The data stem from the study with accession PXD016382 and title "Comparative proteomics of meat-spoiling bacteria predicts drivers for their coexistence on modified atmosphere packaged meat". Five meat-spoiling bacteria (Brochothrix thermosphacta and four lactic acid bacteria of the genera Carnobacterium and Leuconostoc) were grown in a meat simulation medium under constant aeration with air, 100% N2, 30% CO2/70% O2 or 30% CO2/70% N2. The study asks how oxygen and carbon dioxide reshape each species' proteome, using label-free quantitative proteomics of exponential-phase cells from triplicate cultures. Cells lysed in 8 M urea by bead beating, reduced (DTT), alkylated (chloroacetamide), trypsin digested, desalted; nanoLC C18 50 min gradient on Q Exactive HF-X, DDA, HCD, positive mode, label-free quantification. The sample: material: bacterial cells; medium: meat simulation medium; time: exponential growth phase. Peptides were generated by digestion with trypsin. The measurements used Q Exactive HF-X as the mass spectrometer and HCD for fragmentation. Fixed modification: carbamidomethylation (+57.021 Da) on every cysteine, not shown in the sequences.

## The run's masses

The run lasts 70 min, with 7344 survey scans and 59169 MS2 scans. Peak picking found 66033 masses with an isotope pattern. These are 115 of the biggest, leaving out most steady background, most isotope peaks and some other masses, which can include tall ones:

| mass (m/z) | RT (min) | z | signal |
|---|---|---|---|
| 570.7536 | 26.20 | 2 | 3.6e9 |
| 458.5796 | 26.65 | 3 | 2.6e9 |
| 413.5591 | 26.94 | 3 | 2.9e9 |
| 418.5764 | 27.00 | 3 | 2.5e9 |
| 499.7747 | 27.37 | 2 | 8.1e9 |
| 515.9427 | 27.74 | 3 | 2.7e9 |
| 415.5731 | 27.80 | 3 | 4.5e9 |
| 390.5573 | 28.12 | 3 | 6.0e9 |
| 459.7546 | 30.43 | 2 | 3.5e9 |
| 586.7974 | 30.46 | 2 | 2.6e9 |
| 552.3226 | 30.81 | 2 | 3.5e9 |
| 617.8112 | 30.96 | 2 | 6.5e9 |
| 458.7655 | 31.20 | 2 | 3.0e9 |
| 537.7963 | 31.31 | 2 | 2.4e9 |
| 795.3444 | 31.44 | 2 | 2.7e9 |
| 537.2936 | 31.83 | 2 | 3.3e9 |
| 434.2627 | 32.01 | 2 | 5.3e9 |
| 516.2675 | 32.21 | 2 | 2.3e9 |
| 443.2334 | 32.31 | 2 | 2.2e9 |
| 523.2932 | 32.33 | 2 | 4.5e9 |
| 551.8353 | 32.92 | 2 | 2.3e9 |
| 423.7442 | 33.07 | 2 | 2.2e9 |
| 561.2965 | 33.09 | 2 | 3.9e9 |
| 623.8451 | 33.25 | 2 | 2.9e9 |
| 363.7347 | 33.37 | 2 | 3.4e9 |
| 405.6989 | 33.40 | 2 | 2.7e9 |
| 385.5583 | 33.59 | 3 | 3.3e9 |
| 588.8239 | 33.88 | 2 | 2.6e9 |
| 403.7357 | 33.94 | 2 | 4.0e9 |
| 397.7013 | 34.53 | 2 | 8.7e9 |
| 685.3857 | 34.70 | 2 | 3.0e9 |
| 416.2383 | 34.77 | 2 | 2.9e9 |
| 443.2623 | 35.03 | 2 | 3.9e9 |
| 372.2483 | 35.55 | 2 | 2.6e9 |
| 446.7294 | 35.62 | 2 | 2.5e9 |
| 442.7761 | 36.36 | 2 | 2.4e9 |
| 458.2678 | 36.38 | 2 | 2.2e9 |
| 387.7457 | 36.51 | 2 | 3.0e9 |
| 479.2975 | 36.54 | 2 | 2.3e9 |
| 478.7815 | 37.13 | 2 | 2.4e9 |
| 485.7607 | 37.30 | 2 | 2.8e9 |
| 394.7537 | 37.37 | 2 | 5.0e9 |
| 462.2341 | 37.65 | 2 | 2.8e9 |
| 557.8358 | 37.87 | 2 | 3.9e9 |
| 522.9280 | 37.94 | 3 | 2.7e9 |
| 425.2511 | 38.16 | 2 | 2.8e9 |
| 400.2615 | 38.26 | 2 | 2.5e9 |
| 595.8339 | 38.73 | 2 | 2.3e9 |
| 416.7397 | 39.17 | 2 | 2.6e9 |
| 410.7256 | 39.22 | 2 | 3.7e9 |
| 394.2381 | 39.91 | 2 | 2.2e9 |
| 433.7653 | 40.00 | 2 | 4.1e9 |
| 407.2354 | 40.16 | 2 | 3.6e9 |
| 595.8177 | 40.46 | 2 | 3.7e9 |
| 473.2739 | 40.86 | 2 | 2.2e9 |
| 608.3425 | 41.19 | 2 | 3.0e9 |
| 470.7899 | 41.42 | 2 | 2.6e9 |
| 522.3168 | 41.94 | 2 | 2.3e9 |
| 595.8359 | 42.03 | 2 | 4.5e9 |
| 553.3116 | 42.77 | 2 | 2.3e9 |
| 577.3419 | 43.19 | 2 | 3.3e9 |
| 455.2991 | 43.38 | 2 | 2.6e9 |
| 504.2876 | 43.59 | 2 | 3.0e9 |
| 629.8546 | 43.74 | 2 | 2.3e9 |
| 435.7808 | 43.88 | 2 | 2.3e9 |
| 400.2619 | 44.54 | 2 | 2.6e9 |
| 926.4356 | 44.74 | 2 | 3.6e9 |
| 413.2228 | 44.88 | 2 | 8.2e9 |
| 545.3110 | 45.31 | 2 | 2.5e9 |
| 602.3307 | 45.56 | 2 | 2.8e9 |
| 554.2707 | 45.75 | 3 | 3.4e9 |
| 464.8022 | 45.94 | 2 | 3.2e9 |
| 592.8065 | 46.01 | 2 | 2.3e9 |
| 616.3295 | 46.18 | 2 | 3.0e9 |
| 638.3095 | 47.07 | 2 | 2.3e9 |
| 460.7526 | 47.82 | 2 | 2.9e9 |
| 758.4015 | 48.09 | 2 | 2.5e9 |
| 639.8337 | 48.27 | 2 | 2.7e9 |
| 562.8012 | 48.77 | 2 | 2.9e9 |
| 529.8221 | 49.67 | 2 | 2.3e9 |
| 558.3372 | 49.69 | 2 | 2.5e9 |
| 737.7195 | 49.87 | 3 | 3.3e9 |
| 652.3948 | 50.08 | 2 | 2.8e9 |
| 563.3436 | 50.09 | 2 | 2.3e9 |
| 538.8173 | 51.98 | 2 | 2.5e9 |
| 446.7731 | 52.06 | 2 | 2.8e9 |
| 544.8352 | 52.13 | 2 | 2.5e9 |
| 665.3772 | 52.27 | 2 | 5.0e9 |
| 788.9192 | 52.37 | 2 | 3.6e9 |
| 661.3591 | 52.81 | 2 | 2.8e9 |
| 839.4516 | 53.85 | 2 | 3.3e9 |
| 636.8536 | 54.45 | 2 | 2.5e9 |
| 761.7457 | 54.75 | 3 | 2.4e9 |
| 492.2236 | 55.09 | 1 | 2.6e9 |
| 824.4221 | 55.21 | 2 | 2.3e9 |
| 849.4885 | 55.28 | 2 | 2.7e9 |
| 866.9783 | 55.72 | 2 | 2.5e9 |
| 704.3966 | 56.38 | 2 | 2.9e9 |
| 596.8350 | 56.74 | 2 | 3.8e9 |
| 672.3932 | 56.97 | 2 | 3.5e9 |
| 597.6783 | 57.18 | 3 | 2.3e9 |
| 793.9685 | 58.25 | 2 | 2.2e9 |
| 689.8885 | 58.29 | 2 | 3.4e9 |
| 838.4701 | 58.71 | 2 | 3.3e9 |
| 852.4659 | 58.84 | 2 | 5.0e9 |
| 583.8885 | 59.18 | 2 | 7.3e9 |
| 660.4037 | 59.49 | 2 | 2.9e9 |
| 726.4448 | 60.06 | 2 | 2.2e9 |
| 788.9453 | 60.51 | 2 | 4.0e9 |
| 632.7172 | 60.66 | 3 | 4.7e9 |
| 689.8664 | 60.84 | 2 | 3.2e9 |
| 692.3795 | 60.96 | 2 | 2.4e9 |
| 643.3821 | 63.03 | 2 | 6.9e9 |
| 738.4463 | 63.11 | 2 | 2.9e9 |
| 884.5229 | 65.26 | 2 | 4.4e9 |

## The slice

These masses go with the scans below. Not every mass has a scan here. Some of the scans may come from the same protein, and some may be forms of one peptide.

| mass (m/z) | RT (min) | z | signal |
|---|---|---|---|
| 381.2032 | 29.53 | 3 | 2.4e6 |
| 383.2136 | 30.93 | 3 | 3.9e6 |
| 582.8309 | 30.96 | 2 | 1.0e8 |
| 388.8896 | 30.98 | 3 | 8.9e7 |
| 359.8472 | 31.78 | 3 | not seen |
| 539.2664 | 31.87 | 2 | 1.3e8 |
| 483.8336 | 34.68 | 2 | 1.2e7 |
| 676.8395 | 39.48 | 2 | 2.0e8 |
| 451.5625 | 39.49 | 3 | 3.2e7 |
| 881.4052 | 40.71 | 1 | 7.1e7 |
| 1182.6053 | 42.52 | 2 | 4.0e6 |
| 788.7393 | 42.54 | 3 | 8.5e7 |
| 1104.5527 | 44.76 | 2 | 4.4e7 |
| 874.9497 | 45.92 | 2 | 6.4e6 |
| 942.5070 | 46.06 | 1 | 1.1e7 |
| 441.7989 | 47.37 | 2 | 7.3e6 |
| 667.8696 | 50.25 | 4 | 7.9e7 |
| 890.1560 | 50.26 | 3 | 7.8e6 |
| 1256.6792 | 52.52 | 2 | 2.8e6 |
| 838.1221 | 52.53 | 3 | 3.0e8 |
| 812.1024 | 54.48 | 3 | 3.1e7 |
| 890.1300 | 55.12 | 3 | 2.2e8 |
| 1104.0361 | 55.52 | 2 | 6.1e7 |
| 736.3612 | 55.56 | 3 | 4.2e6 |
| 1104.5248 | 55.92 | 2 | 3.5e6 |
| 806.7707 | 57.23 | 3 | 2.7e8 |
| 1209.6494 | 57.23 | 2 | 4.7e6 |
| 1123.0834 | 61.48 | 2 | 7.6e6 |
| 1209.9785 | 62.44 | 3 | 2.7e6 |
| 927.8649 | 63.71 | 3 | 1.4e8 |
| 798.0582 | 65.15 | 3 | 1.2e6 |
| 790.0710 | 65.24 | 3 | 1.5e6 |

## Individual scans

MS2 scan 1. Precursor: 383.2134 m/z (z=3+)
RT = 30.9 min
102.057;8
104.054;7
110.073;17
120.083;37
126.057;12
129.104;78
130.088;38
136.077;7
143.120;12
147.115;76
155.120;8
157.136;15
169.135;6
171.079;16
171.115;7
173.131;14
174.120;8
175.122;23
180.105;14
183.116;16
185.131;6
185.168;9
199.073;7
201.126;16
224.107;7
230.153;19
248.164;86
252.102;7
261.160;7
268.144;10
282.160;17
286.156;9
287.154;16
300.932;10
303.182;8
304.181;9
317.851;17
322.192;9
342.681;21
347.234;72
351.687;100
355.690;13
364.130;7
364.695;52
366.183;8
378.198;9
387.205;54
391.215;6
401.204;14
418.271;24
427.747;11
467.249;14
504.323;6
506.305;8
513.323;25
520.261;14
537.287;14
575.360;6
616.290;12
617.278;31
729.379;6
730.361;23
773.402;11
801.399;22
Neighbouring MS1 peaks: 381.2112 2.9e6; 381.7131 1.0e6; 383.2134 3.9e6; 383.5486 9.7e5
Annotated peaks: y1+ at 147.115 | y2+ at 248.164 | y3+ at 347.234 | y3++ at 174.120 | y4+ at 418.271 | b2+ at 304.181 | b3+ at 391.215 | b4+ at 520.261 | b5+ at 617.278 | b6+ at 730.361 | b7+ at 801.399 | b7++ at 401.204 | y1-H2O+ at 129.104 | y1-NH3+ at 130.088 | y2-H2O+ at 230.153 | y4-NH3++ at 201.126 | b2-NH3+ at 287.154 | a7+ at 773.402 | internal AV-CO at 143.120 | internal LA-CO at 157.136 | internal AV at 171.115 | internal LA at 185.131 | immonium E at 102.057 | immonium F at 120.083
Proposed peptide: FRSEN(-17.03)LAVTK
P(correct): 75%
Other possibilities: anything else, probability 25%

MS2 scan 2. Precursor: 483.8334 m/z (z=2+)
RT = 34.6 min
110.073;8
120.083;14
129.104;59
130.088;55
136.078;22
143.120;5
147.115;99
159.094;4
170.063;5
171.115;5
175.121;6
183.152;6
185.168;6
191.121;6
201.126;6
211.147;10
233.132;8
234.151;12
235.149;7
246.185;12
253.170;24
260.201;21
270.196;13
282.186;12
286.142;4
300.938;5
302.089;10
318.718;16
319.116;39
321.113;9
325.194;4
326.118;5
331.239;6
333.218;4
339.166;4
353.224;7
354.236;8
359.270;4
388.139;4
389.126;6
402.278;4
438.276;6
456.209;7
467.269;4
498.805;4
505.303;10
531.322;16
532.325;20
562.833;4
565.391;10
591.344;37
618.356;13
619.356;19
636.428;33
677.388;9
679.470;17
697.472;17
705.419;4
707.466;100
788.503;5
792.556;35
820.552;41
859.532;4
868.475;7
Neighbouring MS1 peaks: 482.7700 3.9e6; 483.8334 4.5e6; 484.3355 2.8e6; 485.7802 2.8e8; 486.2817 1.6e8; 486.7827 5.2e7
Annotated peaks: y1+ at 147.115 | y2+ at 260.201 | y3+ at 331.239 | y4+ at 402.278 | y7+ at 697.472 | b2+ at 270.196 | b5+ at 565.391 | b6+ at 636.428 | b6++ at 318.718 | b7+ at 707.466 | b7++ at 354.236 | b8+ at 820.552 | y1-H2O+ at 129.104 | y1-NH3+ at 130.088 | b2-NH3+ at 253.170 | a7+ at 679.470 | a8+ at 792.556 | internal VA-CO at 143.120 | internal VA at 171.115 | internal PVVAA at 438.276
Proposed peptide: IRPVVAAIK
P(correct): 99%
Other possibilities: n/a

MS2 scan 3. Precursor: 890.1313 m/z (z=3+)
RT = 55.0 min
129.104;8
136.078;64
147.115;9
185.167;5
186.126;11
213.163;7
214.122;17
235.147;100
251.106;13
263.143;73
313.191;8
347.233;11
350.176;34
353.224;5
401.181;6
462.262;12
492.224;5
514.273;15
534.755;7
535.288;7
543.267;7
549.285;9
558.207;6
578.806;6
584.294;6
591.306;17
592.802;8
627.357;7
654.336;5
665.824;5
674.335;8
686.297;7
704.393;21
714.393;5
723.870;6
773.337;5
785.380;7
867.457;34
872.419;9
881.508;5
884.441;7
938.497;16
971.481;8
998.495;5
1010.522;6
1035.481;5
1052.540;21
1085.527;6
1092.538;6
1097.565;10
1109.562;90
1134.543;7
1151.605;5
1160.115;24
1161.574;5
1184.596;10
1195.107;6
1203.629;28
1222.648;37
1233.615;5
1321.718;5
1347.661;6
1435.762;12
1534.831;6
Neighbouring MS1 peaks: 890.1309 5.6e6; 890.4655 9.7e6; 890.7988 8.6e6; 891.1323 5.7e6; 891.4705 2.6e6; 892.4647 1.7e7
Annotated peaks: y1+ at 147.115 | y3+ at 347.233 | y4+ at 462.262 | y5+ at 591.306 | y6+ at 704.393 | y7+ at 867.457 | y8+ at 938.497 | y9+ at 1052.540 | y10+ at 1109.562 | y11+ at 1222.648 | y12+ at 1321.718 | y13+ at 1435.762 | y14+ at 1534.831 | y16++ at 881.508 | y21++ at 1160.115 | y22++ at 1203.629 | b2+ at 263.143 | b3+ at 350.176 | b9+ at 1035.481 | b10+ at 1134.543 | b11+ at 1233.615 | b12+ at 1347.661 | b12++ at 674.335 | b13++ at 723.870 | b21++ at 1161.574 | y1-H2O+ at 129.104 | y10-NH3+ at 1092.538 | y22-NH3++ at 1195.107 | b12-NH3++ at 665.824 | a2+ at 235.147 | internal VI-CO at 185.167 | internal VN-CO at 186.126 | internal VI at 213.163 | internal VN at 214.122 | internal YS at 251.106 | internal VVN at 313.191 | immonium Y at 136.078
Proposed peptide: VYSPTDEDKVVNVIGNAYLEDTVK
P(correct): 99%
Other possibilities: n/a

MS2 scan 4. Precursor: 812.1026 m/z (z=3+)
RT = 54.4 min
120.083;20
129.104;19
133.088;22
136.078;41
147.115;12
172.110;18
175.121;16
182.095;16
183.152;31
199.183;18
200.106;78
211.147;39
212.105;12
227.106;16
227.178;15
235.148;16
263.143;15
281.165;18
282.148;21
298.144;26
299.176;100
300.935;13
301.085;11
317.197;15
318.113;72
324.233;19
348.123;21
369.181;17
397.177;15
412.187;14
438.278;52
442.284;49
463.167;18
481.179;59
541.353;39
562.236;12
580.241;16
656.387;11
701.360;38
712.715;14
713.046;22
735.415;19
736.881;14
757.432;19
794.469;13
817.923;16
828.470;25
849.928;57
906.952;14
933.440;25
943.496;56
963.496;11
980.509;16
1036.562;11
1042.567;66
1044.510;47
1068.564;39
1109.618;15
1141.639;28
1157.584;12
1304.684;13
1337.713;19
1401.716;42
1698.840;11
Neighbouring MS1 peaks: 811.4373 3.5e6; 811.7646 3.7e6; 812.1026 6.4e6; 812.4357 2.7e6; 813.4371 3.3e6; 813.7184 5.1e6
Annotated peaks: y1+ at 175.121 | y3+ at 317.197 | y10+ at 1044.510 | y11+ at 1157.584 | y13+ at 1401.716 | y13++ at 701.360 | y14++ at 736.881 | y16+ at 1698.840 | y16++ at 849.928 | y17++ at 906.952 | y18++ at 963.496 | y20++ at 1068.564 | y20+++ at 712.715 | b2+ at 200.106 | b3+ at 299.176 | y10-CH4SO+ at 980.509 | y13-CH4SO+ at 1337.713 | y20-CH4SO++ at 1036.562 | b2-H2O+ at 182.095 | b3-H2O+ at 281.165 | b3-NH3+ at 282.148 | a2+ at 172.110 | internal PEA at 298.144 | internal PLL at 324.233 | internal NPEA at 412.187 | internal PLLN at 438.278 | immonium F at 120.083 | y20+++ iso1 at 713.046
Proposed peptide: QAVPLLNPEAPFIGTGM(+15.99)EHVAAR
P(correct): 90%
Other possibilities: n/a

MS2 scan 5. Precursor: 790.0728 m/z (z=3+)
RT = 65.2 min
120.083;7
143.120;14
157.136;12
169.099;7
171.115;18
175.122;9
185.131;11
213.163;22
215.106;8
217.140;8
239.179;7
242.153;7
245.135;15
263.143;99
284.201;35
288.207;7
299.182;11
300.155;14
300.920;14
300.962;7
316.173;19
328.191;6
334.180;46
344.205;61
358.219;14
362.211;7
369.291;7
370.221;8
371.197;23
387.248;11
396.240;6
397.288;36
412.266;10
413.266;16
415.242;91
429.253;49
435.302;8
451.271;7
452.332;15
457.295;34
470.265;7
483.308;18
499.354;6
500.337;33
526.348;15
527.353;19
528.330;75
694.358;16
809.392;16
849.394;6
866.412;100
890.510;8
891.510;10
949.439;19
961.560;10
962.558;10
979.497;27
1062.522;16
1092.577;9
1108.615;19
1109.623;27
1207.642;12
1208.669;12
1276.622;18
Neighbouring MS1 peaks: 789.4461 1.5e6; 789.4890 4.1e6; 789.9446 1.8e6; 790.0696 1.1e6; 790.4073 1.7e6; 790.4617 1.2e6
Annotated peaks: y1+ at 175.122 | y2+ at 288.207 | y3+ at 451.271 | y5+ at 694.358 | y6+ at 809.392 | y7+ at 866.412 | y8+ at 979.497 | y9+ at 1092.577 | b2+ at 185.131 | b3+ at 242.153 | b9+ at 949.439 | b10+ at 1062.522 | b12+ at 1276.622 | a2+ at 157.136 | internal LIG at 284.201 | internal IVD at 328.191 | internal QEI at 371.197 | internal QEIV at 470.265 | immonium F at 120.083
Proposed peptide: ALGFSTDQEIVDLIGDNEYLR
P(correct): 99%
Other possibilities: n/a

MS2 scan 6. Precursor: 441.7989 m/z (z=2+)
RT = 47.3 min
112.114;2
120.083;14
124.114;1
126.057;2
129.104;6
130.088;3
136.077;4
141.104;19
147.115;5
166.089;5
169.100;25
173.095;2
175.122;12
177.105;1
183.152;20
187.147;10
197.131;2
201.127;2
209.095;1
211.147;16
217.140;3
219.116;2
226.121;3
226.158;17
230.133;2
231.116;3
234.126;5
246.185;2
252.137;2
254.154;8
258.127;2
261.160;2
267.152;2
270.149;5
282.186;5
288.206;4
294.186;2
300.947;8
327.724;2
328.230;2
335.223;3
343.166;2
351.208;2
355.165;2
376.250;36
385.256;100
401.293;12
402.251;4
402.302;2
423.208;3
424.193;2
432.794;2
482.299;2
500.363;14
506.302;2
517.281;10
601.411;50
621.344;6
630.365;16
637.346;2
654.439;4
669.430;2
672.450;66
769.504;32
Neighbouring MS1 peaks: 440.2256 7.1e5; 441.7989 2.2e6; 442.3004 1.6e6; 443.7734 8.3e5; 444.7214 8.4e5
Annotated peaks: y1+ at 175.122 | y2+ at 288.206 | y3+ at 401.293 | y4+ at 500.363 | y5+ at 601.411 | y6+ at 672.450 | y7+ at 769.504 | y7++ at 385.256 | b2+ at 211.147 | b3+ at 282.186 | b5+ at 482.299 | y6-H2O+ at 654.439 | y6-H2O++ at 327.724 | y7-H2O++ at 376.250 | a2+ at 183.152 | parent-H2O++ at 432.794 | internal PA-CO at 141.104 | internal PA at 169.100 | internal AT at 173.095 | internal TV at 201.127 | internal PAT-H2O at 252.137 | internal PAT at 270.149
Proposed peptide: LPATVLLR
P(correct): 99%
Other possibilities: n/a

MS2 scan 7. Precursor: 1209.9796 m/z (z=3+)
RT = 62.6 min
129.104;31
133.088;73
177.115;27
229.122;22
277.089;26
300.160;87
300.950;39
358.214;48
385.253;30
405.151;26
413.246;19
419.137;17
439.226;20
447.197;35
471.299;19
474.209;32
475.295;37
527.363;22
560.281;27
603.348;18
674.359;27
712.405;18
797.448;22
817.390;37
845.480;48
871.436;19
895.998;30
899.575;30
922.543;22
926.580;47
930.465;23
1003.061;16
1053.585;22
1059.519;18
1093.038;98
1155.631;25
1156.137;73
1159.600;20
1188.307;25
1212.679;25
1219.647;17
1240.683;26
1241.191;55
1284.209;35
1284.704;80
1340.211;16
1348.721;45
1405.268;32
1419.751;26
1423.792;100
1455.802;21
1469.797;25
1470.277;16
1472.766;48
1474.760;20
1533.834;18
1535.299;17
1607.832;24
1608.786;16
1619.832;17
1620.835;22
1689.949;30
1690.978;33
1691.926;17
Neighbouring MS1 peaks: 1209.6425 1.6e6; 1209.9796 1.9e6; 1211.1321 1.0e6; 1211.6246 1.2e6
Annotated peaks: y4+ at 475.295 | y8+ at 899.575 | y14+ at 1455.802 | y16+ at 1689.949 | y16++ at 845.480 | y17++ at 895.998 | y19++ at 1003.061 | y20++ at 1053.585 | y22++ at 1155.631 | y24++ at 1240.683 | y25++ at 1284.209 | y26++ at 1348.721 | y27++ at 1405.268 | y29++ at 1533.834 | b2+ at 229.122 | b3+ at 300.160 | b4+ at 413.246 | b5+ at 560.281 | b7+ at 817.390 | b8+ at 930.465 | b9+ at 1059.519 | y1-H2O+ at 129.104 | y26-NH3++ at 1340.211 | a4+ at 385.253 | internal M(+15.99)EQ at 405.151 | internal DAIM(+15.99) at 447.197 | y22++ iso1 at 1156.137 | y24++ iso1 at 1241.191 | y25++ iso1 at 1284.704
Proposed peptide: LDAIM(+15.99)EQLESGLGFTTLTPHGGALEEPITIQSIK via the M+2 peak
P(correct): 90%
Other possibilities: n/a

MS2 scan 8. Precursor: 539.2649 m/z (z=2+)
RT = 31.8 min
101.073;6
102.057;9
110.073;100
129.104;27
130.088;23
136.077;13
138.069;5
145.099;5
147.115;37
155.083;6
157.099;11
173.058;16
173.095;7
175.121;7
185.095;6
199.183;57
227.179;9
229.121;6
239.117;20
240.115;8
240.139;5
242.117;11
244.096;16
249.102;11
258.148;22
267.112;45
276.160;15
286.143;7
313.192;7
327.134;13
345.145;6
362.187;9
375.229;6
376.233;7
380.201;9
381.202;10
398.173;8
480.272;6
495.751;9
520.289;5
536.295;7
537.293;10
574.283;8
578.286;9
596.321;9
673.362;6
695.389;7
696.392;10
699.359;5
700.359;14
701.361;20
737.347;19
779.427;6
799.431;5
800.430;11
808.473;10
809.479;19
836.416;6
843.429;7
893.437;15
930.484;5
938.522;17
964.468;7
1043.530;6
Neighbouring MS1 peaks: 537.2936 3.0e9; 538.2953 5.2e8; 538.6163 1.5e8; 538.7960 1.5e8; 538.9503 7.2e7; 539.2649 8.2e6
Annotated peaks: y1+ at 175.121 | y4+ at 574.283 | y5+ at 737.347 | y6+ at 836.416 | y7+ at 893.437 | y8++ at 495.751 | b2+ at 185.095 | b3+ at 242.117 | a2+ at 157.099 | immonium H at 110.073 | immonium Y at 136.077
Proposed peptide: SPGVYFHDR
P(correct): 99%
Other possibilities: n/a

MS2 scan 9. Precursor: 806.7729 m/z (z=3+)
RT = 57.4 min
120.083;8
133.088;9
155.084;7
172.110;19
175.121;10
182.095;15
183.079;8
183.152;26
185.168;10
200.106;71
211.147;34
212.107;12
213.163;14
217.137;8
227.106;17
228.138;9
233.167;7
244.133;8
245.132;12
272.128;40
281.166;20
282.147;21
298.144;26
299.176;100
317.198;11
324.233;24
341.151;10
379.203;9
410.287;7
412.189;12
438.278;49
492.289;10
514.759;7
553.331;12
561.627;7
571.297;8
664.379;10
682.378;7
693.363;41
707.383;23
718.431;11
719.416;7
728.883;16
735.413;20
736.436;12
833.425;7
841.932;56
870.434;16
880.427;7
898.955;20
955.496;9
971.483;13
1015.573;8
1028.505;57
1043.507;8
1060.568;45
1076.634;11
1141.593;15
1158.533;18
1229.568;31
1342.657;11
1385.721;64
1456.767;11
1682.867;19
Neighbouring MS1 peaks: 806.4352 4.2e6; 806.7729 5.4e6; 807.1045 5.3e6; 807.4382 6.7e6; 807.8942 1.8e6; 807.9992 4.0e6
Relative to scan 4, this peptide measures about 15.99 Da lighter. The peaks in common include scan 4's b2+, b3+, y1+ and y3+. Shifted by that mass, divided by the ion's charge: that scan's y10+ to 1028.505, y11+ to 1141.593, y13+ to 1385.721, y13++ to 693.363, y14++ to 728.883.
Annotated peaks: y1+ at 175.121 | y3+ at 317.198 | y5+ at 553.331 | y6+ at 682.378 | y8+ at 870.434 | y9+ at 971.483 | y10+ at 1028.505 | y10++ at 514.759 | y11+ at 1141.593 | y11++ at 571.297 | y13+ at 1385.721 | y13++ at 693.363 | y14+ at 1456.767 | y14++ at 728.883 | y16+ at 1682.867 | y16++ at 841.932 | y17++ at 898.955 | y18++ at 955.496 | y20++ at 1060.568 | y20+++ at 707.383 | b2+ at 200.106 | b3+ at 299.176 | y16-NH3++ at 833.425 | b2-H2O+ at 182.095 | b2-NH3+ at 183.079 | b3-H2O+ at 281.166 | b3-NH3+ at 282.147 | b4-NH3+ at 379.203 | b5-NH3+ at 492.289 | b7-H2O+ at 718.431 | b7-NH3+ at 719.416 | b10-H2O+ at 1015.573 | a2+ at 172.110 | internal PL-CO at 183.152 | internal PL at 211.147 | internal NP at 212.107 | internal PF-CO at 217.137 | internal PE at 227.106 | internal LN at 228.138 | internal PF at 245.132 | internal PEA at 298.144 | internal PLL at 324.233 | internal NPE at 341.151 | internal NPEA at 412.189 | internal PLLN at 438.278 | internal PLLNPE at 664.379 | immonium F at 120.083
Proposed peptide: QAVPLLNPEAPFIGTGMEHVAAR
P(correct): 99%
Other possibilities: n/a
Apparently also in the isolation window: DGVIADYDITAAMMK/2 at m/z 807.39, with b3+ at 272.128 | y9+ at 1043.507 | y10+ at 1158.533 | y11+ at 1229.568 | y12+ at 1342.657

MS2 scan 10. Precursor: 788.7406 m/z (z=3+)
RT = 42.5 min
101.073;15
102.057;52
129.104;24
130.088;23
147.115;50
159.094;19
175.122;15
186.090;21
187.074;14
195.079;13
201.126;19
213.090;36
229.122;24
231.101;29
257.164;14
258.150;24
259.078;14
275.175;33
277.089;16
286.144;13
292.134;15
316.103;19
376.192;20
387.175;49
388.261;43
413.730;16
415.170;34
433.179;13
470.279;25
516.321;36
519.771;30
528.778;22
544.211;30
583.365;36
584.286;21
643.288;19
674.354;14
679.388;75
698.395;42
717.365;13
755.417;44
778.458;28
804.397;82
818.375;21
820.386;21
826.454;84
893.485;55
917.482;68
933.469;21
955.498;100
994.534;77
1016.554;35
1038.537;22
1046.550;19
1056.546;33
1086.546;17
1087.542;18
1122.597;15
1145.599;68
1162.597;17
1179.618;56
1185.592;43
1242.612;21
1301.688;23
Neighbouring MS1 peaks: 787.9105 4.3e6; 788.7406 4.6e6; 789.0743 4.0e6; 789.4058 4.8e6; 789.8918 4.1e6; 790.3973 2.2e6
Annotated peaks: y1+ at 147.115 | y2+ at 275.175 | y3+ at 388.261 | y4+ at 516.321 | y5+ at 679.388 | y6+ at 778.458 | y7+ at 893.485 | y8+ at 994.534 | y9+ at 1122.597 | y10+ at 1179.618 | b4+ at 470.279 | b5+ at 583.365 | b6+ at 698.395 | b7+ at 755.417 | b8+ at 826.454 | b8++ at 413.730 | b9+ at 955.498 | b10+ at 1056.546 | b10++ at 528.778 | b11+ at 1185.592 | b12+ at 1242.612 | y1-H2O+ at 129.104 | y1-NH3+ at 130.088 | y2-H2O+ at 257.164 | y2-NH3+ at 258.150 | y10-NH3+ at 1162.597 | b10-H2O+ at 1038.537 | b10-H2O++ at 519.771 | internal GQ at 186.090 | internal EG at 187.074 | internal ID-CO at 201.126 | internal ET-H2O at 213.090 | internal ID at 229.122 | internal ET at 231.101 | internal IDG at 286.144 | internal YQ at 292.134 | immonium Q at 101.073 | immonium E at 102.057
Proposed peptide: RIAEIDGAETEGQTDVYQLQK
P(correct): 99%
Other possibilities: n/a
Apparently also in the isolation window: EM(+15.99)GVEVISENEGLR/2 at m/z 789.38, with y1+ at 175.122 | b2+ at 277.089 | b4+ at 433.179 | y6+ at 717.365 | y7+ at 804.397 | y8+ at 917.482 | y9+ at 1016.554 | y10+ at 1145.599 | y12+ at 1301.688

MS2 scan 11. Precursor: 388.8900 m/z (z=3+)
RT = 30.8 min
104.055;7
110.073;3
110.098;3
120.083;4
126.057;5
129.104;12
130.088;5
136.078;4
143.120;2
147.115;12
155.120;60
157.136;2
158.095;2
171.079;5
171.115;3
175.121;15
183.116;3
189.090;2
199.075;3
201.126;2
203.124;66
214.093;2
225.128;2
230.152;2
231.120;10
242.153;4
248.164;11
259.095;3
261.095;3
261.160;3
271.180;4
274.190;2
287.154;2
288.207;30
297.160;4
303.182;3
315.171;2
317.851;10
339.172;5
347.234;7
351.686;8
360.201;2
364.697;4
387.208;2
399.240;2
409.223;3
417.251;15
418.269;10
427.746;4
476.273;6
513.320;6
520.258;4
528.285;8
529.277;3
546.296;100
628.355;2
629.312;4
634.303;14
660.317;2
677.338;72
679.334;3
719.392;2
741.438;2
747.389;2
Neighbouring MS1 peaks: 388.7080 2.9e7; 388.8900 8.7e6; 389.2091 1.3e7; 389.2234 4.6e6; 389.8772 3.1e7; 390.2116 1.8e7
Annotated peaks: y1+ at 147.115 | y2+ at 248.164 | y3+ at 347.234 | y4+ at 418.269 | b4+ at 520.258 | b5+ at 634.303 | b6+ at 747.389 | y1-H2O+ at 129.104 | y1-NH3+ at 130.088 | y2-H2O+ at 230.152 | y4-NH3++ at 201.126 | b2-NH3+ at 287.154 | a6+ at 719.392 | immonium F at 120.083
Proposed peptide: FRSENLAVTK
P(correct): 90%
Other possibilities: n/a

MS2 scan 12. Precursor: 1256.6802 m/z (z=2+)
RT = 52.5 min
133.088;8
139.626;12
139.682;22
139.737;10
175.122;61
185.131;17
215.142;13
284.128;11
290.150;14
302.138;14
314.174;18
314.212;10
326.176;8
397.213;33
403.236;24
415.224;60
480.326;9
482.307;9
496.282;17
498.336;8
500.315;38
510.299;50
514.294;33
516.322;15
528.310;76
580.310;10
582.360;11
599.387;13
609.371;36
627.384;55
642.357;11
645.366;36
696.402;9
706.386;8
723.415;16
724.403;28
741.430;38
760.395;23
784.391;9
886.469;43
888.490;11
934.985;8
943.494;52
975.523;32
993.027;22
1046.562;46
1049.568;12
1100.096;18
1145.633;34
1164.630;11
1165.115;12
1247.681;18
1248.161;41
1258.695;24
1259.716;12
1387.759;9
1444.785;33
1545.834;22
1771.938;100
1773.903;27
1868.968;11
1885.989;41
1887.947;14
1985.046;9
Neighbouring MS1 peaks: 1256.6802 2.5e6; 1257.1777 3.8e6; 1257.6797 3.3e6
Annotated peaks: y1+ at 175.122 | y2+ at 290.150 | y3+ at 403.236 | y4+ at 516.322 | y5+ at 645.366 | y6+ at 760.395 | y7+ at 888.490 | y8+ at 975.523 | y9+ at 1046.562 | y10+ at 1145.633 | y12+ at 1387.759 | y13+ at 1444.785 | y14+ at 1545.834 | y16+ at 1771.938 | y16++ at 886.469 | y17+ at 1885.989 | y17++ at 943.494 | y18+ at 1985.046 | y18++ at 993.027 | y19++ at 1049.568 | y20++ at 1100.096 | b2+ at 185.131 | b3+ at 314.174 | b4+ at 415.224 | b5+ at 528.310 | b6+ at 627.384 | b7+ at 741.430 | y17-NH3++ at 934.985 | b4-H2O+ at 397.213 | b5-H2O+ at 510.299 | b6-H2O+ at 609.371 | b7-H2O+ at 723.415 | b7-NH3+ at 724.403 | a5+ at 500.315 | a6+ at 599.387 | parent-H2O++ at 1247.681 | parent-NH3++ at 1248.161 | internal TL at 215.142 | internal AET-H2O at 284.128 | internal AET at 302.138 | internal TLV at 314.212
Proposed peptide: LAETLVNPETGEIVASKDEILDR
P(correct): 99%
Other possibilities: n/a

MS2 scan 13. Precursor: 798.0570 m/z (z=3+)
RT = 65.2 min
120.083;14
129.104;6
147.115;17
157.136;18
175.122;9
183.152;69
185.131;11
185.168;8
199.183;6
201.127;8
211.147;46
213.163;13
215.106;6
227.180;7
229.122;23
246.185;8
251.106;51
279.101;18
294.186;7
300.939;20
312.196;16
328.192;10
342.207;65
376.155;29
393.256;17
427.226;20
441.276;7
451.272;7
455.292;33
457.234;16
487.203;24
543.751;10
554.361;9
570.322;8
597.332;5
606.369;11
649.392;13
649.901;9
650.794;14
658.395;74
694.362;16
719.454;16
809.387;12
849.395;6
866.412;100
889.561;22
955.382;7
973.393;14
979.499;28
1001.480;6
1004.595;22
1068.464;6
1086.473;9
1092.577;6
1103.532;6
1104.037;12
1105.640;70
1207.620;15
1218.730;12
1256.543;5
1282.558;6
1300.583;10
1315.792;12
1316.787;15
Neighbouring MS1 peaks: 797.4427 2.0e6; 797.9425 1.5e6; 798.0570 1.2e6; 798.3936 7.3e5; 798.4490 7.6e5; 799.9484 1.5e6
Compared with scan 5, the neutral mass is about 23.95 Da heavier. Recurring here: that scan's b2+, y1+, y3+, y5+, y6+, y7+, y8+ and y9+. Moved by the same mass: scan 5's b9+ to 973.393, b10+ to 1086.473, b12+ to 1300.583.
Annotated peaks: y1+ at 175.122 | y3+ at 451.272 | y5+ at 694.362 | y6+ at 809.387 | y7+ at 866.412 | y8+ at 979.499 | y9+ at 1092.577 | y10+ at 1207.620 | b2+ at 185.131 | b9+ at 973.393 | b10+ at 1086.473 | b12+ at 1300.583 | y7-NH3+ at 849.395 | b9-H2O+ at 955.382 | b10-H2O+ at 1068.464 | b12-H2O+ at 1282.558 | a2+ at 157.136 | internal IVD at 328.192 | internal EIV at 342.207 | internal IVDL at 441.276 | internal EIVD at 457.234 | immonium F at 120.083
Proposed peptide: ALGFSTDQEIVDLIGDNEYLR + an aluminium ion in place of three protons (+23.958 Da) (site open)
P(correct): 90%
Other possibilities: n/a

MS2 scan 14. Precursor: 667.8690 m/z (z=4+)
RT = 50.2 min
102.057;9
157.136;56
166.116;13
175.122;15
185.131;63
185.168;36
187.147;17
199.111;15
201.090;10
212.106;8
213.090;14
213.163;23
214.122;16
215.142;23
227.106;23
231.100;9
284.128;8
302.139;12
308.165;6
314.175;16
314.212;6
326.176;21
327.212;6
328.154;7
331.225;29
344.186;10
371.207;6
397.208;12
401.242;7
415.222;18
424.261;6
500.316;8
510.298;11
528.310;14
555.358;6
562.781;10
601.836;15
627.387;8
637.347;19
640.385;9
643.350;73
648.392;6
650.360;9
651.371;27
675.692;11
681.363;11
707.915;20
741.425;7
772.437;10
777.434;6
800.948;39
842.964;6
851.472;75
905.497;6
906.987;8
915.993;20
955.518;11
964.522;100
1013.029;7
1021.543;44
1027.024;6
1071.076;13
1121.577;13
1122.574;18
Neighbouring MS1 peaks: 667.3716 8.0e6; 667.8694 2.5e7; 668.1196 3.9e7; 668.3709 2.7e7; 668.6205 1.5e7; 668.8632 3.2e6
Compared with scan 12, the neutral mass is about 156.10 Da heavier. Recurring here: that scan's b2+, b3+, b4+, b5+, b7+ and y1+. Shifted by that mass, divided by the ion's charge: that scan's y16++ to 964.522 (y17++ here), y17++ to 1021.543 (y18++ here), y18++ to 1071.076 (y19++ here).
Annotated peaks: y1+ at 175.122 | y2+ at 331.225 | y2++ at 166.116 | y6++ at 401.242 | y10++ at 601.836 | y11++ at 651.371 | y12++ at 707.915 | y13++ at 772.437 | y14++ at 800.948 | y15++ at 851.472 | y16++ at 915.993 | y17++ at 964.522 | y17+++ at 643.350 | y18++ at 1021.543 | y18+++ at 681.363 | y19++ at 1071.076 | b2+ at 185.131 | b3+ at 314.175 | b4+ at 415.222 | b5+ at 528.310 | b7+ at 741.425 | y15-NH3++ at 842.964 | y16-H2O++ at 906.987 | y17-H2O++ at 955.518 | y18-NH3++ at 1013.029 | b5-H2O+ at 510.298 | a2+ at 157.136 | a5+ at 500.316 | internal LV-CO at 185.168 | internal TL-CO at 187.147 | internal PE-CO at 199.111 | internal AE at 201.090 | internal NP at 212.106 | internal ET-H2O at 213.090 | internal LV at 213.163 | internal VN at 214.122 | internal TL at 215.142 | internal PE at 227.106 | internal ET at 231.100 | internal AET-H2O at 284.128 | internal AET at 302.139 | internal TLV at 314.212 | internal ETL-H2O at 326.176 | internal PET at 328.154 | internal ETL at 344.186 | internal LVNP at 424.261 | immonium E at 102.057
Proposed peptide: LAETLVNPETGEIVASKDEILDRR
P(correct): 99%
Other possibilities: n/a

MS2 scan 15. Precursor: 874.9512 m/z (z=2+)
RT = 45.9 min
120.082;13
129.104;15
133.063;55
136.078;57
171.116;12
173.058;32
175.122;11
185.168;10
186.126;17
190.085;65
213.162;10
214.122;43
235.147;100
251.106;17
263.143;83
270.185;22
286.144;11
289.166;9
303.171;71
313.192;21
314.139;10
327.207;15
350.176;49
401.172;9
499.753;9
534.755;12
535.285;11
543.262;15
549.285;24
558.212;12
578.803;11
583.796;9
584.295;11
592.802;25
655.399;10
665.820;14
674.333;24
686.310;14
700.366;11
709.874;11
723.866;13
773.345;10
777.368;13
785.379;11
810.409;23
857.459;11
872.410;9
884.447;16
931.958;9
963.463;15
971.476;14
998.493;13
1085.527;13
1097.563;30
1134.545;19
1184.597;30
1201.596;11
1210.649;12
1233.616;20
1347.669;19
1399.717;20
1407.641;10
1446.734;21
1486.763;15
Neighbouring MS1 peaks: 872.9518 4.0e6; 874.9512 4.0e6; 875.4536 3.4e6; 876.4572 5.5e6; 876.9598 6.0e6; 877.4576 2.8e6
Against scan 3, the neutral mass is about 919.48 Da lighter. The peaks in common include scan 3's b2+, b3+, b10+, b11+, b12+, b12++ and b13++. Moved by the same mass, divided by the ion's charge: that scan's y11+ to 303.171 (y3+ here), y21++ to 700.366 (y13++ here).
Annotated peaks: y1+ at 133.063 | y2+ at 190.085 | y3+ at 303.171 | y13+ at 1399.717 | y13++ at 700.366 | y14+ at 1486.763 | b2+ at 263.143 | b3+ at 350.176 | b10+ at 1134.545 | b11+ at 1233.616 | b12+ at 1347.669 | b12++ at 674.333 | b13+ at 1446.734 | b13++ at 723.866 | y2-NH3+ at 173.058 | y3-NH3+ at 286.144 | y10-NH3++ at 535.285 | y11-NH3+ at 1184.597 | y11-NH3++ at 592.802 | b12-NH3++ at 665.820 | a2+ at 235.147 | internal IG at 171.116 | internal VI-CO at 185.168 | internal VN-CO at 186.126 | internal VI at 213.162 | internal VN at 214.122 | internal YS at 251.106 | internal VIG at 270.185 | internal VVN at 313.192 | internal PTD at 314.139 | internal NVI at 327.207 | internal SPTD at 401.172 | internal PTDED at 558.212 | internal PTDEDK at 686.310 | immonium Y at 136.078
Proposed peptide: VYSPTDEDKVVNVIGN
P(correct): 99%
Other possibilities: n/a

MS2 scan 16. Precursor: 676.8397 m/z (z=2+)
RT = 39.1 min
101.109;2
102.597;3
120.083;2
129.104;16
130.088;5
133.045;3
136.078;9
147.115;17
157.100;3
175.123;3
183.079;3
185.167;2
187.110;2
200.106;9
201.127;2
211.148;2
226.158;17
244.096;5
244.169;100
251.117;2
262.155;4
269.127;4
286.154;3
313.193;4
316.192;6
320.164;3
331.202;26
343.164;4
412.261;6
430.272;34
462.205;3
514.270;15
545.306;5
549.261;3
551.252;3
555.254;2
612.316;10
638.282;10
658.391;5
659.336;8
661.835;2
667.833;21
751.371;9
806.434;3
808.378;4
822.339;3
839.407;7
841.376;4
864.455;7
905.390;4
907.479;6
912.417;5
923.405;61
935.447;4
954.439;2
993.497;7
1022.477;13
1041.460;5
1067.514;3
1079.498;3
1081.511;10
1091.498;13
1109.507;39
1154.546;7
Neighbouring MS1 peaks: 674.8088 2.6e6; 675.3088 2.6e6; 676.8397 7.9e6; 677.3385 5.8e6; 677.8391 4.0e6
Annotated peaks: y1+ at 147.115 | y2+ at 244.169 | y3+ at 331.202 | y4+ at 430.272 | y5+ at 545.306 | y7+ at 839.407 | y8+ at 954.439 | y9+ at 1067.514 | y10++ at 612.316 | b2+ at 286.154 | b4+ at 514.270 | b6+ at 808.378 | b7+ at 923.405 | b7++ at 462.205 | b8+ at 1022.477 | b9+ at 1109.507 | b9++ at 555.254 | y1-H2O+ at 129.104 | y1-NH3+ at 130.088 | y2-H2O+ at 226.158 | y3-H2O+ at 313.193 | y4-H2O+ at 412.261 | b2-NH3+ at 269.127 | b7-H2O+ at 905.390 | b9-H2O+ at 1091.498 | a9+ at 1081.511 | parent-H2O++ at 667.833 | internal VS at 187.110 | immonium K at 101.109 | immonium Y at 136.078
Proposed peptide: ERLDYMDVSPK
P(correct): 99%
Other possibilities: n/a

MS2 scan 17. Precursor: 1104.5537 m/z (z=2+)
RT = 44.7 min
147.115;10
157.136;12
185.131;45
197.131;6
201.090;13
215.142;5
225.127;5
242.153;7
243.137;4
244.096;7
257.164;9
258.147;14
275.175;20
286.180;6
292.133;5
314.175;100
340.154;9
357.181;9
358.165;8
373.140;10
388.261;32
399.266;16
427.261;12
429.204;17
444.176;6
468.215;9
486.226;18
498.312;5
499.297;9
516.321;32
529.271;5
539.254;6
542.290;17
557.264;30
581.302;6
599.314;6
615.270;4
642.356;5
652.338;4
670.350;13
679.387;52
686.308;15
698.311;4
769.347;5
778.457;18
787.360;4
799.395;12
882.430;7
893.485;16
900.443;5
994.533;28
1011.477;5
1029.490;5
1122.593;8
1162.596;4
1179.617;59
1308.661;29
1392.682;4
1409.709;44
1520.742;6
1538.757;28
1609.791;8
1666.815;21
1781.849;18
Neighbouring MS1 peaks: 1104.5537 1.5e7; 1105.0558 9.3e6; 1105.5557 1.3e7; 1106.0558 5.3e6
Relative to scan 10, the neutral mass is about 156.11 Da lighter. The peaks in common include that scan's y3+, y4+, y5+, y6+, y7+, y8+, y9+ and y10+. Moved by the same mass: scan 10's b4+ to 314.175 (b3+ here), b5+ to 427.261 (b4+ here), b6+ to 542.290 (b5+ here), b7+ to 599.314 (b6+ here), b8+ to 670.350 (b7+ here).
Annotated peaks: y1+ at 147.115 | y2+ at 275.175 | y3+ at 388.261 | y4+ at 516.321 | y5+ at 679.387 | y6+ at 778.457 | y7+ at 893.485 | y8+ at 994.533 | y9+ at 1122.593 | y10+ at 1179.617 | y11+ at 1308.661 | y12+ at 1409.709 | y13+ at 1538.757 | y14+ at 1609.791 | y15+ at 1666.815 | y16+ at 1781.849 | b2+ at 185.131 | b3+ at 314.175 | b4+ at 427.261 | b5+ at 542.290 | b6+ at 599.314 | b7+ at 670.350 | b8+ at 799.395 | b9+ at 900.443 | b10+ at 1029.490 | y2-H2O+ at 257.164 | y2-NH3+ at 258.147 | y4-H2O+ at 498.312 | y4-NH3+ at 499.297 | y10-NH3+ at 1162.596 | y12-NH3+ at 1392.682 | y13-H2O+ at 1520.742 | b6-H2O+ at 581.302 | b7-H2O+ at 652.338 | b9-H2O+ at 882.430 | b10-H2O+ at 1011.477 | a2+ at 157.136 | a3+ at 286.180 | a4+ at 399.266 | a7+ at 642.356 | internal AE at 201.090 | internal EI-CO at 215.142 | internal EI-H2O at 225.127 | internal QL at 242.153 | internal EI at 243.137 | internal DGA at 244.096 | internal YQ at 292.133 | internal EID-H2O at 340.154 | internal IDGA at 357.181 | internal EID at 358.165 | internal DGAE at 373.140 | internal AEID at 429.204
Proposed peptide: IAEIDGAETEGQTDVYQLQK
P(correct): 99%
Other possibilities: n/a

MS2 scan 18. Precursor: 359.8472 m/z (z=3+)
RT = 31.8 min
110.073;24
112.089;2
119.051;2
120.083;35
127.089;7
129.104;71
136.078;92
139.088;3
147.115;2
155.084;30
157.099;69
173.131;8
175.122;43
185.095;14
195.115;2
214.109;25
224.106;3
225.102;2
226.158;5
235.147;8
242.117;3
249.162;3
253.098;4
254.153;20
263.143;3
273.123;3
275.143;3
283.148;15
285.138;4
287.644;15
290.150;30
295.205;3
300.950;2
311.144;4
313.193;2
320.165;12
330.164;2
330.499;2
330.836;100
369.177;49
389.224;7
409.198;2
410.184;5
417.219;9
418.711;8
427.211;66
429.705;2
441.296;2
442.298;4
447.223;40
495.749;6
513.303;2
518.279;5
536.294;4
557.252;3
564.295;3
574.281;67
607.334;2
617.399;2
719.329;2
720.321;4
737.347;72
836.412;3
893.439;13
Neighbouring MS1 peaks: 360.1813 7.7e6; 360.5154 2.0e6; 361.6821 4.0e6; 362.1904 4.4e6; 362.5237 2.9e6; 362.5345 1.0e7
The same neutral mass as scan 8, at another charge and at about the same time. Shared peaks include scan 8's b2+, b3+, y1+, y4+, y5+, y6+, y7+ and y8++.
Annotated peaks: y1+ at 175.122 | y2+ at 290.150 | y3+ at 427.211 | y3++ at 214.109 | y4+ at 574.281 | y4++ at 287.644 | y5+ at 737.347 | y5++ at 369.177 | y6+ at 836.412 | y6++ at 418.711 | y7+ at 893.439 | y7++ at 447.223 | y8++ at 495.749 | y8+++ at 330.836 | b2+ at 185.095 | b3+ at 242.117 | y2-NH3+ at 273.123 | y3-H2O+ at 409.198 | y3-NH3+ at 410.184 | y4-NH3+ at 557.252 | y5-H2O+ at 719.329 | y5-NH3+ at 720.321 | b3-H2O+ at 224.106 | a2+ at 157.099 | internal PG-CO at 127.089 | internal PG at 155.084 | internal HD-CO at 225.102 | internal VY-CO at 235.147 | internal HD at 253.098 | internal PGV at 254.153 | internal VY at 263.143 | internal YF-CO at 283.148 | internal FH at 285.138 | internal YF at 311.144 | internal GVY at 320.165 | internal PGVY at 417.219 | immonium H at 110.073 | immonium R-NH3 at 112.089 | immonium F at 120.083 | immonium Y at 136.078
Proposed peptide: SPGVYFHDR
P(correct): 99%
Other possibilities: n/a

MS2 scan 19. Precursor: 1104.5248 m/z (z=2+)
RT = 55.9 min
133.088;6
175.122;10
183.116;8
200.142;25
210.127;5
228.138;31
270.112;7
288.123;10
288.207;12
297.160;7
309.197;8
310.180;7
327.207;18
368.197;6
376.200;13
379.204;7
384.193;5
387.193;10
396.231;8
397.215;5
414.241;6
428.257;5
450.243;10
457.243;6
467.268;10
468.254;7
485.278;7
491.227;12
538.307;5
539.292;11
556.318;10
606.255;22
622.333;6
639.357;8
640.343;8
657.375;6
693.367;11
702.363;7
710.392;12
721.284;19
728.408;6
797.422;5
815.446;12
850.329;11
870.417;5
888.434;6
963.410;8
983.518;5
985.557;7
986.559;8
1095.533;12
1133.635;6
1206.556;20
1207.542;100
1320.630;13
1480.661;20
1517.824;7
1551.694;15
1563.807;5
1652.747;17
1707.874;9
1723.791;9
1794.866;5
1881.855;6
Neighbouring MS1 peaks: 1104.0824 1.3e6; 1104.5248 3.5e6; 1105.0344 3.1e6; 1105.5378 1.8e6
Annotated peaks: y1+ at 175.122 | y3+ at 376.200 | y4+ at 491.227 | y5+ at 606.255 | y6+ at 721.284 | y7+ at 850.329 | y8+ at 963.410 | y10+ at 1207.542 | y11+ at 1320.630 | y12+ at 1480.661 | y13+ at 1551.694 | y14+ at 1652.747 | y15+ at 1723.791 | y17+ at 1881.855 | b2+ at 228.138 | b3+ at 327.207 | b4+ at 414.241 | b5+ at 485.278 | b6+ at 556.318 | b8+ at 728.408 | b9+ at 888.434 | b2-H2O+ at 210.127 | b3-H2O+ at 309.197 | b3-NH3+ at 310.180 | b4-H2O+ at 396.231 | b4-NH3+ at 397.215 | b5-H2O+ at 467.268 | b5-NH3+ at 468.254 | b6-H2O+ at 538.307 | b6-NH3+ at 539.292 | b7-H2O+ at 639.357 | b7-NH3+ at 640.343 | b8-H2O+ at 710.392 | b9-H2O+ at 870.417 | b10-H2O+ at 983.518 | a2+ at 200.142 | parent-H2O++ at 1095.533
Proposed peptide: QVVSAATACIPFLEN(+0.98)DDSNR
P(correct): 99%
Other possibilities: n/a

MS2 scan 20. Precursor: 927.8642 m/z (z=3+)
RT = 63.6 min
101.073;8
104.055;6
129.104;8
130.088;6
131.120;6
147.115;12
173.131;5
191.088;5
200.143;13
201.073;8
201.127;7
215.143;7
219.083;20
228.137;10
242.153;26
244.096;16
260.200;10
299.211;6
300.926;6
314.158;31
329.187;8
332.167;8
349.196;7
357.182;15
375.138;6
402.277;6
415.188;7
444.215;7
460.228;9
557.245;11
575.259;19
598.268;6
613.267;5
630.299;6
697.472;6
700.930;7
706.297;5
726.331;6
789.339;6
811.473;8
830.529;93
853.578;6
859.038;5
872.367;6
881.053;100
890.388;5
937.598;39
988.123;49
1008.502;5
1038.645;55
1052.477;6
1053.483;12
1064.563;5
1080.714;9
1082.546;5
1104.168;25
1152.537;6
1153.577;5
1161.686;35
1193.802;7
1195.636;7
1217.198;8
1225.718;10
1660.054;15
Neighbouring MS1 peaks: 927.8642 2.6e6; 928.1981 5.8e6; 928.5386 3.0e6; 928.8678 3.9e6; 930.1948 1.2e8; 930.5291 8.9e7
Compared with scan 2, the neutral mass is about 1814.92 Da heavier. Shared peaks include scan 2's y1+, y2+, y4+ and y7+.
Annotated peaks: y1+ at 147.115 | y2+ at 260.200 | y4+ at 402.277 | y7+ at 697.472 | y8+ at 853.578 | y10+ at 1080.714 | y11+ at 1193.802 | y15+ at 1660.054 | y15++ at 830.529 | y16++ at 881.053 | y17++ at 937.598 | y18++ at 988.123 | y19++ at 1038.645 | y20++ at 1104.168 | y21++ at 1161.686 | y22++ at 1225.718 | b2+ at 219.083 | b3+ at 332.167 | b4+ at 460.228 | b5+ at 575.259 | b6+ at 706.297 | y1-H2O+ at 129.104 | y1-NH3+ at 130.088 | y22-NH3++ at 1217.198 | b2-H2O+ at 201.073 | b3-H2O+ at 314.158 | b5-H2O+ at 557.245 | b7-H2O+ at 789.339 | b8-H2O+ at 890.388 | a2+ at 191.088 | internal SI-CO at 173.131 | internal IN-CO at 200.143 | internal SI at 201.127 | internal TI at 215.143 | internal IN at 228.137 | internal IQ at 242.153 | internal QD at 244.096 | internal SIQ at 329.187 | internal IQD at 357.182 | internal QDM at 375.138 | internal SIQD at 444.215 | immonium Q at 101.073 | immonium M at 104.055
Proposed peptide: MSIQDMTTITPQQLINIRPVVAAIK
P(correct): 99%
Other possibilities: n/a

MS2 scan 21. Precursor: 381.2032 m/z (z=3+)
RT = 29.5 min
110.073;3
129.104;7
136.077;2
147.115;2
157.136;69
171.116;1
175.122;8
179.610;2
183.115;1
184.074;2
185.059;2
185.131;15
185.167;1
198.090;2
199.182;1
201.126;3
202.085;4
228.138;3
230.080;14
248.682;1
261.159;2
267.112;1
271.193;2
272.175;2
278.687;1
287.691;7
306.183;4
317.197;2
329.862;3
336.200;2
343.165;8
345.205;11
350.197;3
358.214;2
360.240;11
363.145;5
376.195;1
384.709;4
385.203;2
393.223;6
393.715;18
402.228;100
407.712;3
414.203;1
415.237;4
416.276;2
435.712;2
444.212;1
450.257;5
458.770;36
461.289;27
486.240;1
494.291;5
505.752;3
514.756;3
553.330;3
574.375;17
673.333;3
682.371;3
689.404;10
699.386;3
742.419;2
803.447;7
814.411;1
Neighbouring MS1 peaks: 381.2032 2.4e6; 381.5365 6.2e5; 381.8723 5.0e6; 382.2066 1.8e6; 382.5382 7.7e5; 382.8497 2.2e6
Relative to scan 9, this peptide measures about 1276.71 Da lighter. Recurring here: that scan's y1+, y3+, y5+, y6+ and y10++.
Annotated peaks: y1+ at 175.122 | y3+ at 317.197 | y5+ at 553.330 | y6+ at 682.371 | y8++ at 435.712 | y9++ at 486.240 | y10++ at 514.756 | b2+ at 171.116 | y10-H2O++ at 505.752 | immonium H at 110.073
Proposed peptide: IGTGMEHVAAR
P(correct): 80%
Other possibilities: anything else, probability 20%

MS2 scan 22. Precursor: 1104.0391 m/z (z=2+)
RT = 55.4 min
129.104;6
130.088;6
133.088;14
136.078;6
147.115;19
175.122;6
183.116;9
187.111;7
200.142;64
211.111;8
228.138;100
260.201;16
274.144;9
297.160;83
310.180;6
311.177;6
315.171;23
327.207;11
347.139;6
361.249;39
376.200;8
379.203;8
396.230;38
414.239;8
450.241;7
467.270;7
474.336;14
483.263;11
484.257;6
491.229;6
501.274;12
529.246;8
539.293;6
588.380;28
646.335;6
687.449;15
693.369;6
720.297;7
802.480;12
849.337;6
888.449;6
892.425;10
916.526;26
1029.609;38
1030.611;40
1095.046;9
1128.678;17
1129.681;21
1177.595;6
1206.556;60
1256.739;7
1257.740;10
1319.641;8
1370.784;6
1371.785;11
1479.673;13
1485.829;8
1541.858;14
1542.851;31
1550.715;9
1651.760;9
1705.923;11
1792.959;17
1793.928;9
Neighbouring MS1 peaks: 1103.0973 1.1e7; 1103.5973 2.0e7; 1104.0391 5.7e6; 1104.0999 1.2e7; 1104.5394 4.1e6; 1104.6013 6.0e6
Against scan 19, the neutral mass is about 0.97 Da lighter. The peaks in common include that scan's b2+, b3+, b4+, y1+, y3+ and y4+. Shifted by that mass: scan 19's y6+ to 720.297, y10+ to 1206.556, y11+ to 1319.641, y12+ to 1479.673, y13+ to 1550.715.
Annotated peaks: y1+ at 175.122 | y3+ at 376.200 | y4+ at 491.229 | y6+ at 720.297 | y10+ at 1206.556 | y11+ at 1319.641 | y12+ at 1479.673 | y13+ at 1550.715 | y14+ at 1651.760 | b2+ at 228.138 | b3+ at 327.207 | b4+ at 414.239 | b2-NH3+ at 211.111 | b3-NH3+ at 310.180 | b4-H2O+ at 396.230 | b5-H2O+ at 467.270 | b6-NH3+ at 539.293 | a2+ at 200.142 | internal AATA at 315.171
Proposed peptide: QVVSAATACIPFLENDDSNR
P(correct): 98%
Other possibilities: n/a

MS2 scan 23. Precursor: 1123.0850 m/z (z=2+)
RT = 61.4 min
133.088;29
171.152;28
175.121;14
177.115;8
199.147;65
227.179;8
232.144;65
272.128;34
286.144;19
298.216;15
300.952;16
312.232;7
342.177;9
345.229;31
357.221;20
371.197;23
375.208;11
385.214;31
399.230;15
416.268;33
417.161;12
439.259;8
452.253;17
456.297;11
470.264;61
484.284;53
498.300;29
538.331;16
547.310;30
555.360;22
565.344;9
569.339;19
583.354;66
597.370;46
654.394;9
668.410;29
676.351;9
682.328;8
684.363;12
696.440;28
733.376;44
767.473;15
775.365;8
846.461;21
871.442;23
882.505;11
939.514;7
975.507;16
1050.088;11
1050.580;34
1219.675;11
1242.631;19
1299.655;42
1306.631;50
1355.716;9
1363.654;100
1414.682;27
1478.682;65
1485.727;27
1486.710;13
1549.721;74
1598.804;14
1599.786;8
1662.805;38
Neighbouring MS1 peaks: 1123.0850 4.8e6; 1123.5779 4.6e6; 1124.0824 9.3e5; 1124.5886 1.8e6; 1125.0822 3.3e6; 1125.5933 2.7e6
Annotated peaks: y1+ at 175.121 | y2+ at 232.144 | y3+ at 345.229 | y4+ at 416.268 | y5+ at 547.310 | y6+ at 676.351 | y7+ at 733.376 | y8+ at 846.461 | y9+ at 975.507 | y12+ at 1306.631 | y13+ at 1363.654 | y13++ at 682.328 | y14+ at 1478.682 | y15+ at 1549.721 | y15++ at 775.365 | y16+ at 1662.805 | b2+ at 199.147 | b3+ at 298.216 | b5+ at 470.264 | b6+ at 583.354 | b7+ at 696.440 | b8+ at 767.473 | b9+ at 882.505 | y12-CH4SO+ at 1242.631 | y13-CH4SO+ at 1299.655 | y14-CH4SO+ at 1414.682 | y15-CH4SO+ at 1485.727 | y16-CH4SO+ at 1598.804 | b5-H2O+ at 452.253 | b6-H2O+ at 565.344 | a2+ at 171.152 | a6+ at 555.360 | internal IL at 227.179 | internal VGD at 272.128 | internal GDI at 286.144 | internal VVGD at 371.197 | internal VGDI at 385.214 | internal GDIL at 399.230
Proposed peptide: VVVGDILADGPSM(+15.99)ELGEMALGR
P(correct): 99%
Other possibilities: n/a

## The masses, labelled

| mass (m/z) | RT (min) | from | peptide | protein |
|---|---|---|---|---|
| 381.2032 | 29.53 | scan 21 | IGTGMEHVAAR (uncertain) | rpoB, if the peptide is right |
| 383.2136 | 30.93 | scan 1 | FRSEN(-17.03)LAVTK (uncertain) | rpoB, if the peptide is right |
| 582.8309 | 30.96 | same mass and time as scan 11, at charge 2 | FRSENLAVTK | rpoB |
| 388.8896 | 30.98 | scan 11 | FRSENLAVTK | rpoB |
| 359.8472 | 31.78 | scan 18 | SPGVYFHDR | rpoB |
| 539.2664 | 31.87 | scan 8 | SPGVYFHDR | rpoB |
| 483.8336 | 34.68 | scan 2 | IRPVVAAIK | rpoB |
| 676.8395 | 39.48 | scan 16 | ERLDYMDVSPK | rpoB |
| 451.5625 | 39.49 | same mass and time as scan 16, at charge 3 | ERLDYMDVSPK | rpoB |
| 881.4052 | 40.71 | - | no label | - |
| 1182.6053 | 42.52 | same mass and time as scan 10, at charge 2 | RIAEIDGAETEGQTDVYQLQK | rpoB |
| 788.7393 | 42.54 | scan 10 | RIAEIDGAETEGQTDVYQLQK | rpoB |
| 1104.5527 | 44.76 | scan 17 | IAEIDGAETEGQTDVYQLQK | rpoB |
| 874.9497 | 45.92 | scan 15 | VYSPTDEDKVVNVIGN | rpoB |
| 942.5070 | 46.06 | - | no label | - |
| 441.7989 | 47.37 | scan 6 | LPATVLLR | rpoB |
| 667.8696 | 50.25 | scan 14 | LAETLVNPETGEIVASKDEILDRR | rpoB |
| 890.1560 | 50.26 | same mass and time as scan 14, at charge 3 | LAETLVNPETGEIVASKDEILDRR | rpoB |
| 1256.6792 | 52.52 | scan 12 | LAETLVNPETGEIVASKDEILDR | rpoB |
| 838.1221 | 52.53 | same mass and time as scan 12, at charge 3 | LAETLVNPETGEIVASKDEILDR | rpoB |
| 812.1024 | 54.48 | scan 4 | QAVPLLNPEAPFIGTGM(+15.99)EHVAAR | rpoB |
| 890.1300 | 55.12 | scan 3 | VYSPTDEDKVVNVIGNAYLEDTVK | rpoB |
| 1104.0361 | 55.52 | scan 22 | QVVSAATACIPFLENDDSNR | rpoB |
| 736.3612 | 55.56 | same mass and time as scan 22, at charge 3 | QVVSAATACIPFLENDDSNR | rpoB |
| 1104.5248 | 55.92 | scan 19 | QVVSAATACIPFLEN(+0.98)DDSNR | rpoB |
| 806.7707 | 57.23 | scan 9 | QAVPLLNPEAPFIGTGMEHVAAR | rpoB |
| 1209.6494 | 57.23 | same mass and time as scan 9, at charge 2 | QAVPLLNPEAPFIGTGMEHVAAR | rpoB |
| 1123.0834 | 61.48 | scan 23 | VVVGDILADGPSM(+15.99)ELGEMALGR | rpoB |
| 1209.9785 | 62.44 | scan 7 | LDAIM(+15.99)EQLESGLGFTTLTPHGGALEEPITIQSIK via the M+2 peak | rpoB |
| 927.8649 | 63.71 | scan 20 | MSIQDMTTITPQQLINIRPVVAAIK | rpoB |
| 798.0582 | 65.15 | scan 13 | ALGFSTDQEIVDLIGDNEYLR + an aluminium ion in place of three protons (+23.958 Da) (site open) | rpoB |
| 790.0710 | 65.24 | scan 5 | ALGFSTDQEIVDLIGDNEYLR | rpoB |

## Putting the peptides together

- Scans 2, 3, 4, 5, 6, 7, 8, 9, 10, 11, 12, 13, 14, 15, 16, 17, 18, 19, 20, 22 and 23: 17 peptides of DNA-directed RNA polymerase subunit beta (rpoB, A0A1D2JV75). These scans cover residues 141-149, 190-218, 290-313, 315-372, 433-457, 594-634, 644-666, 692-712 and 734-755 of its 1186 residues. Scans 1 and 21 may belong here too.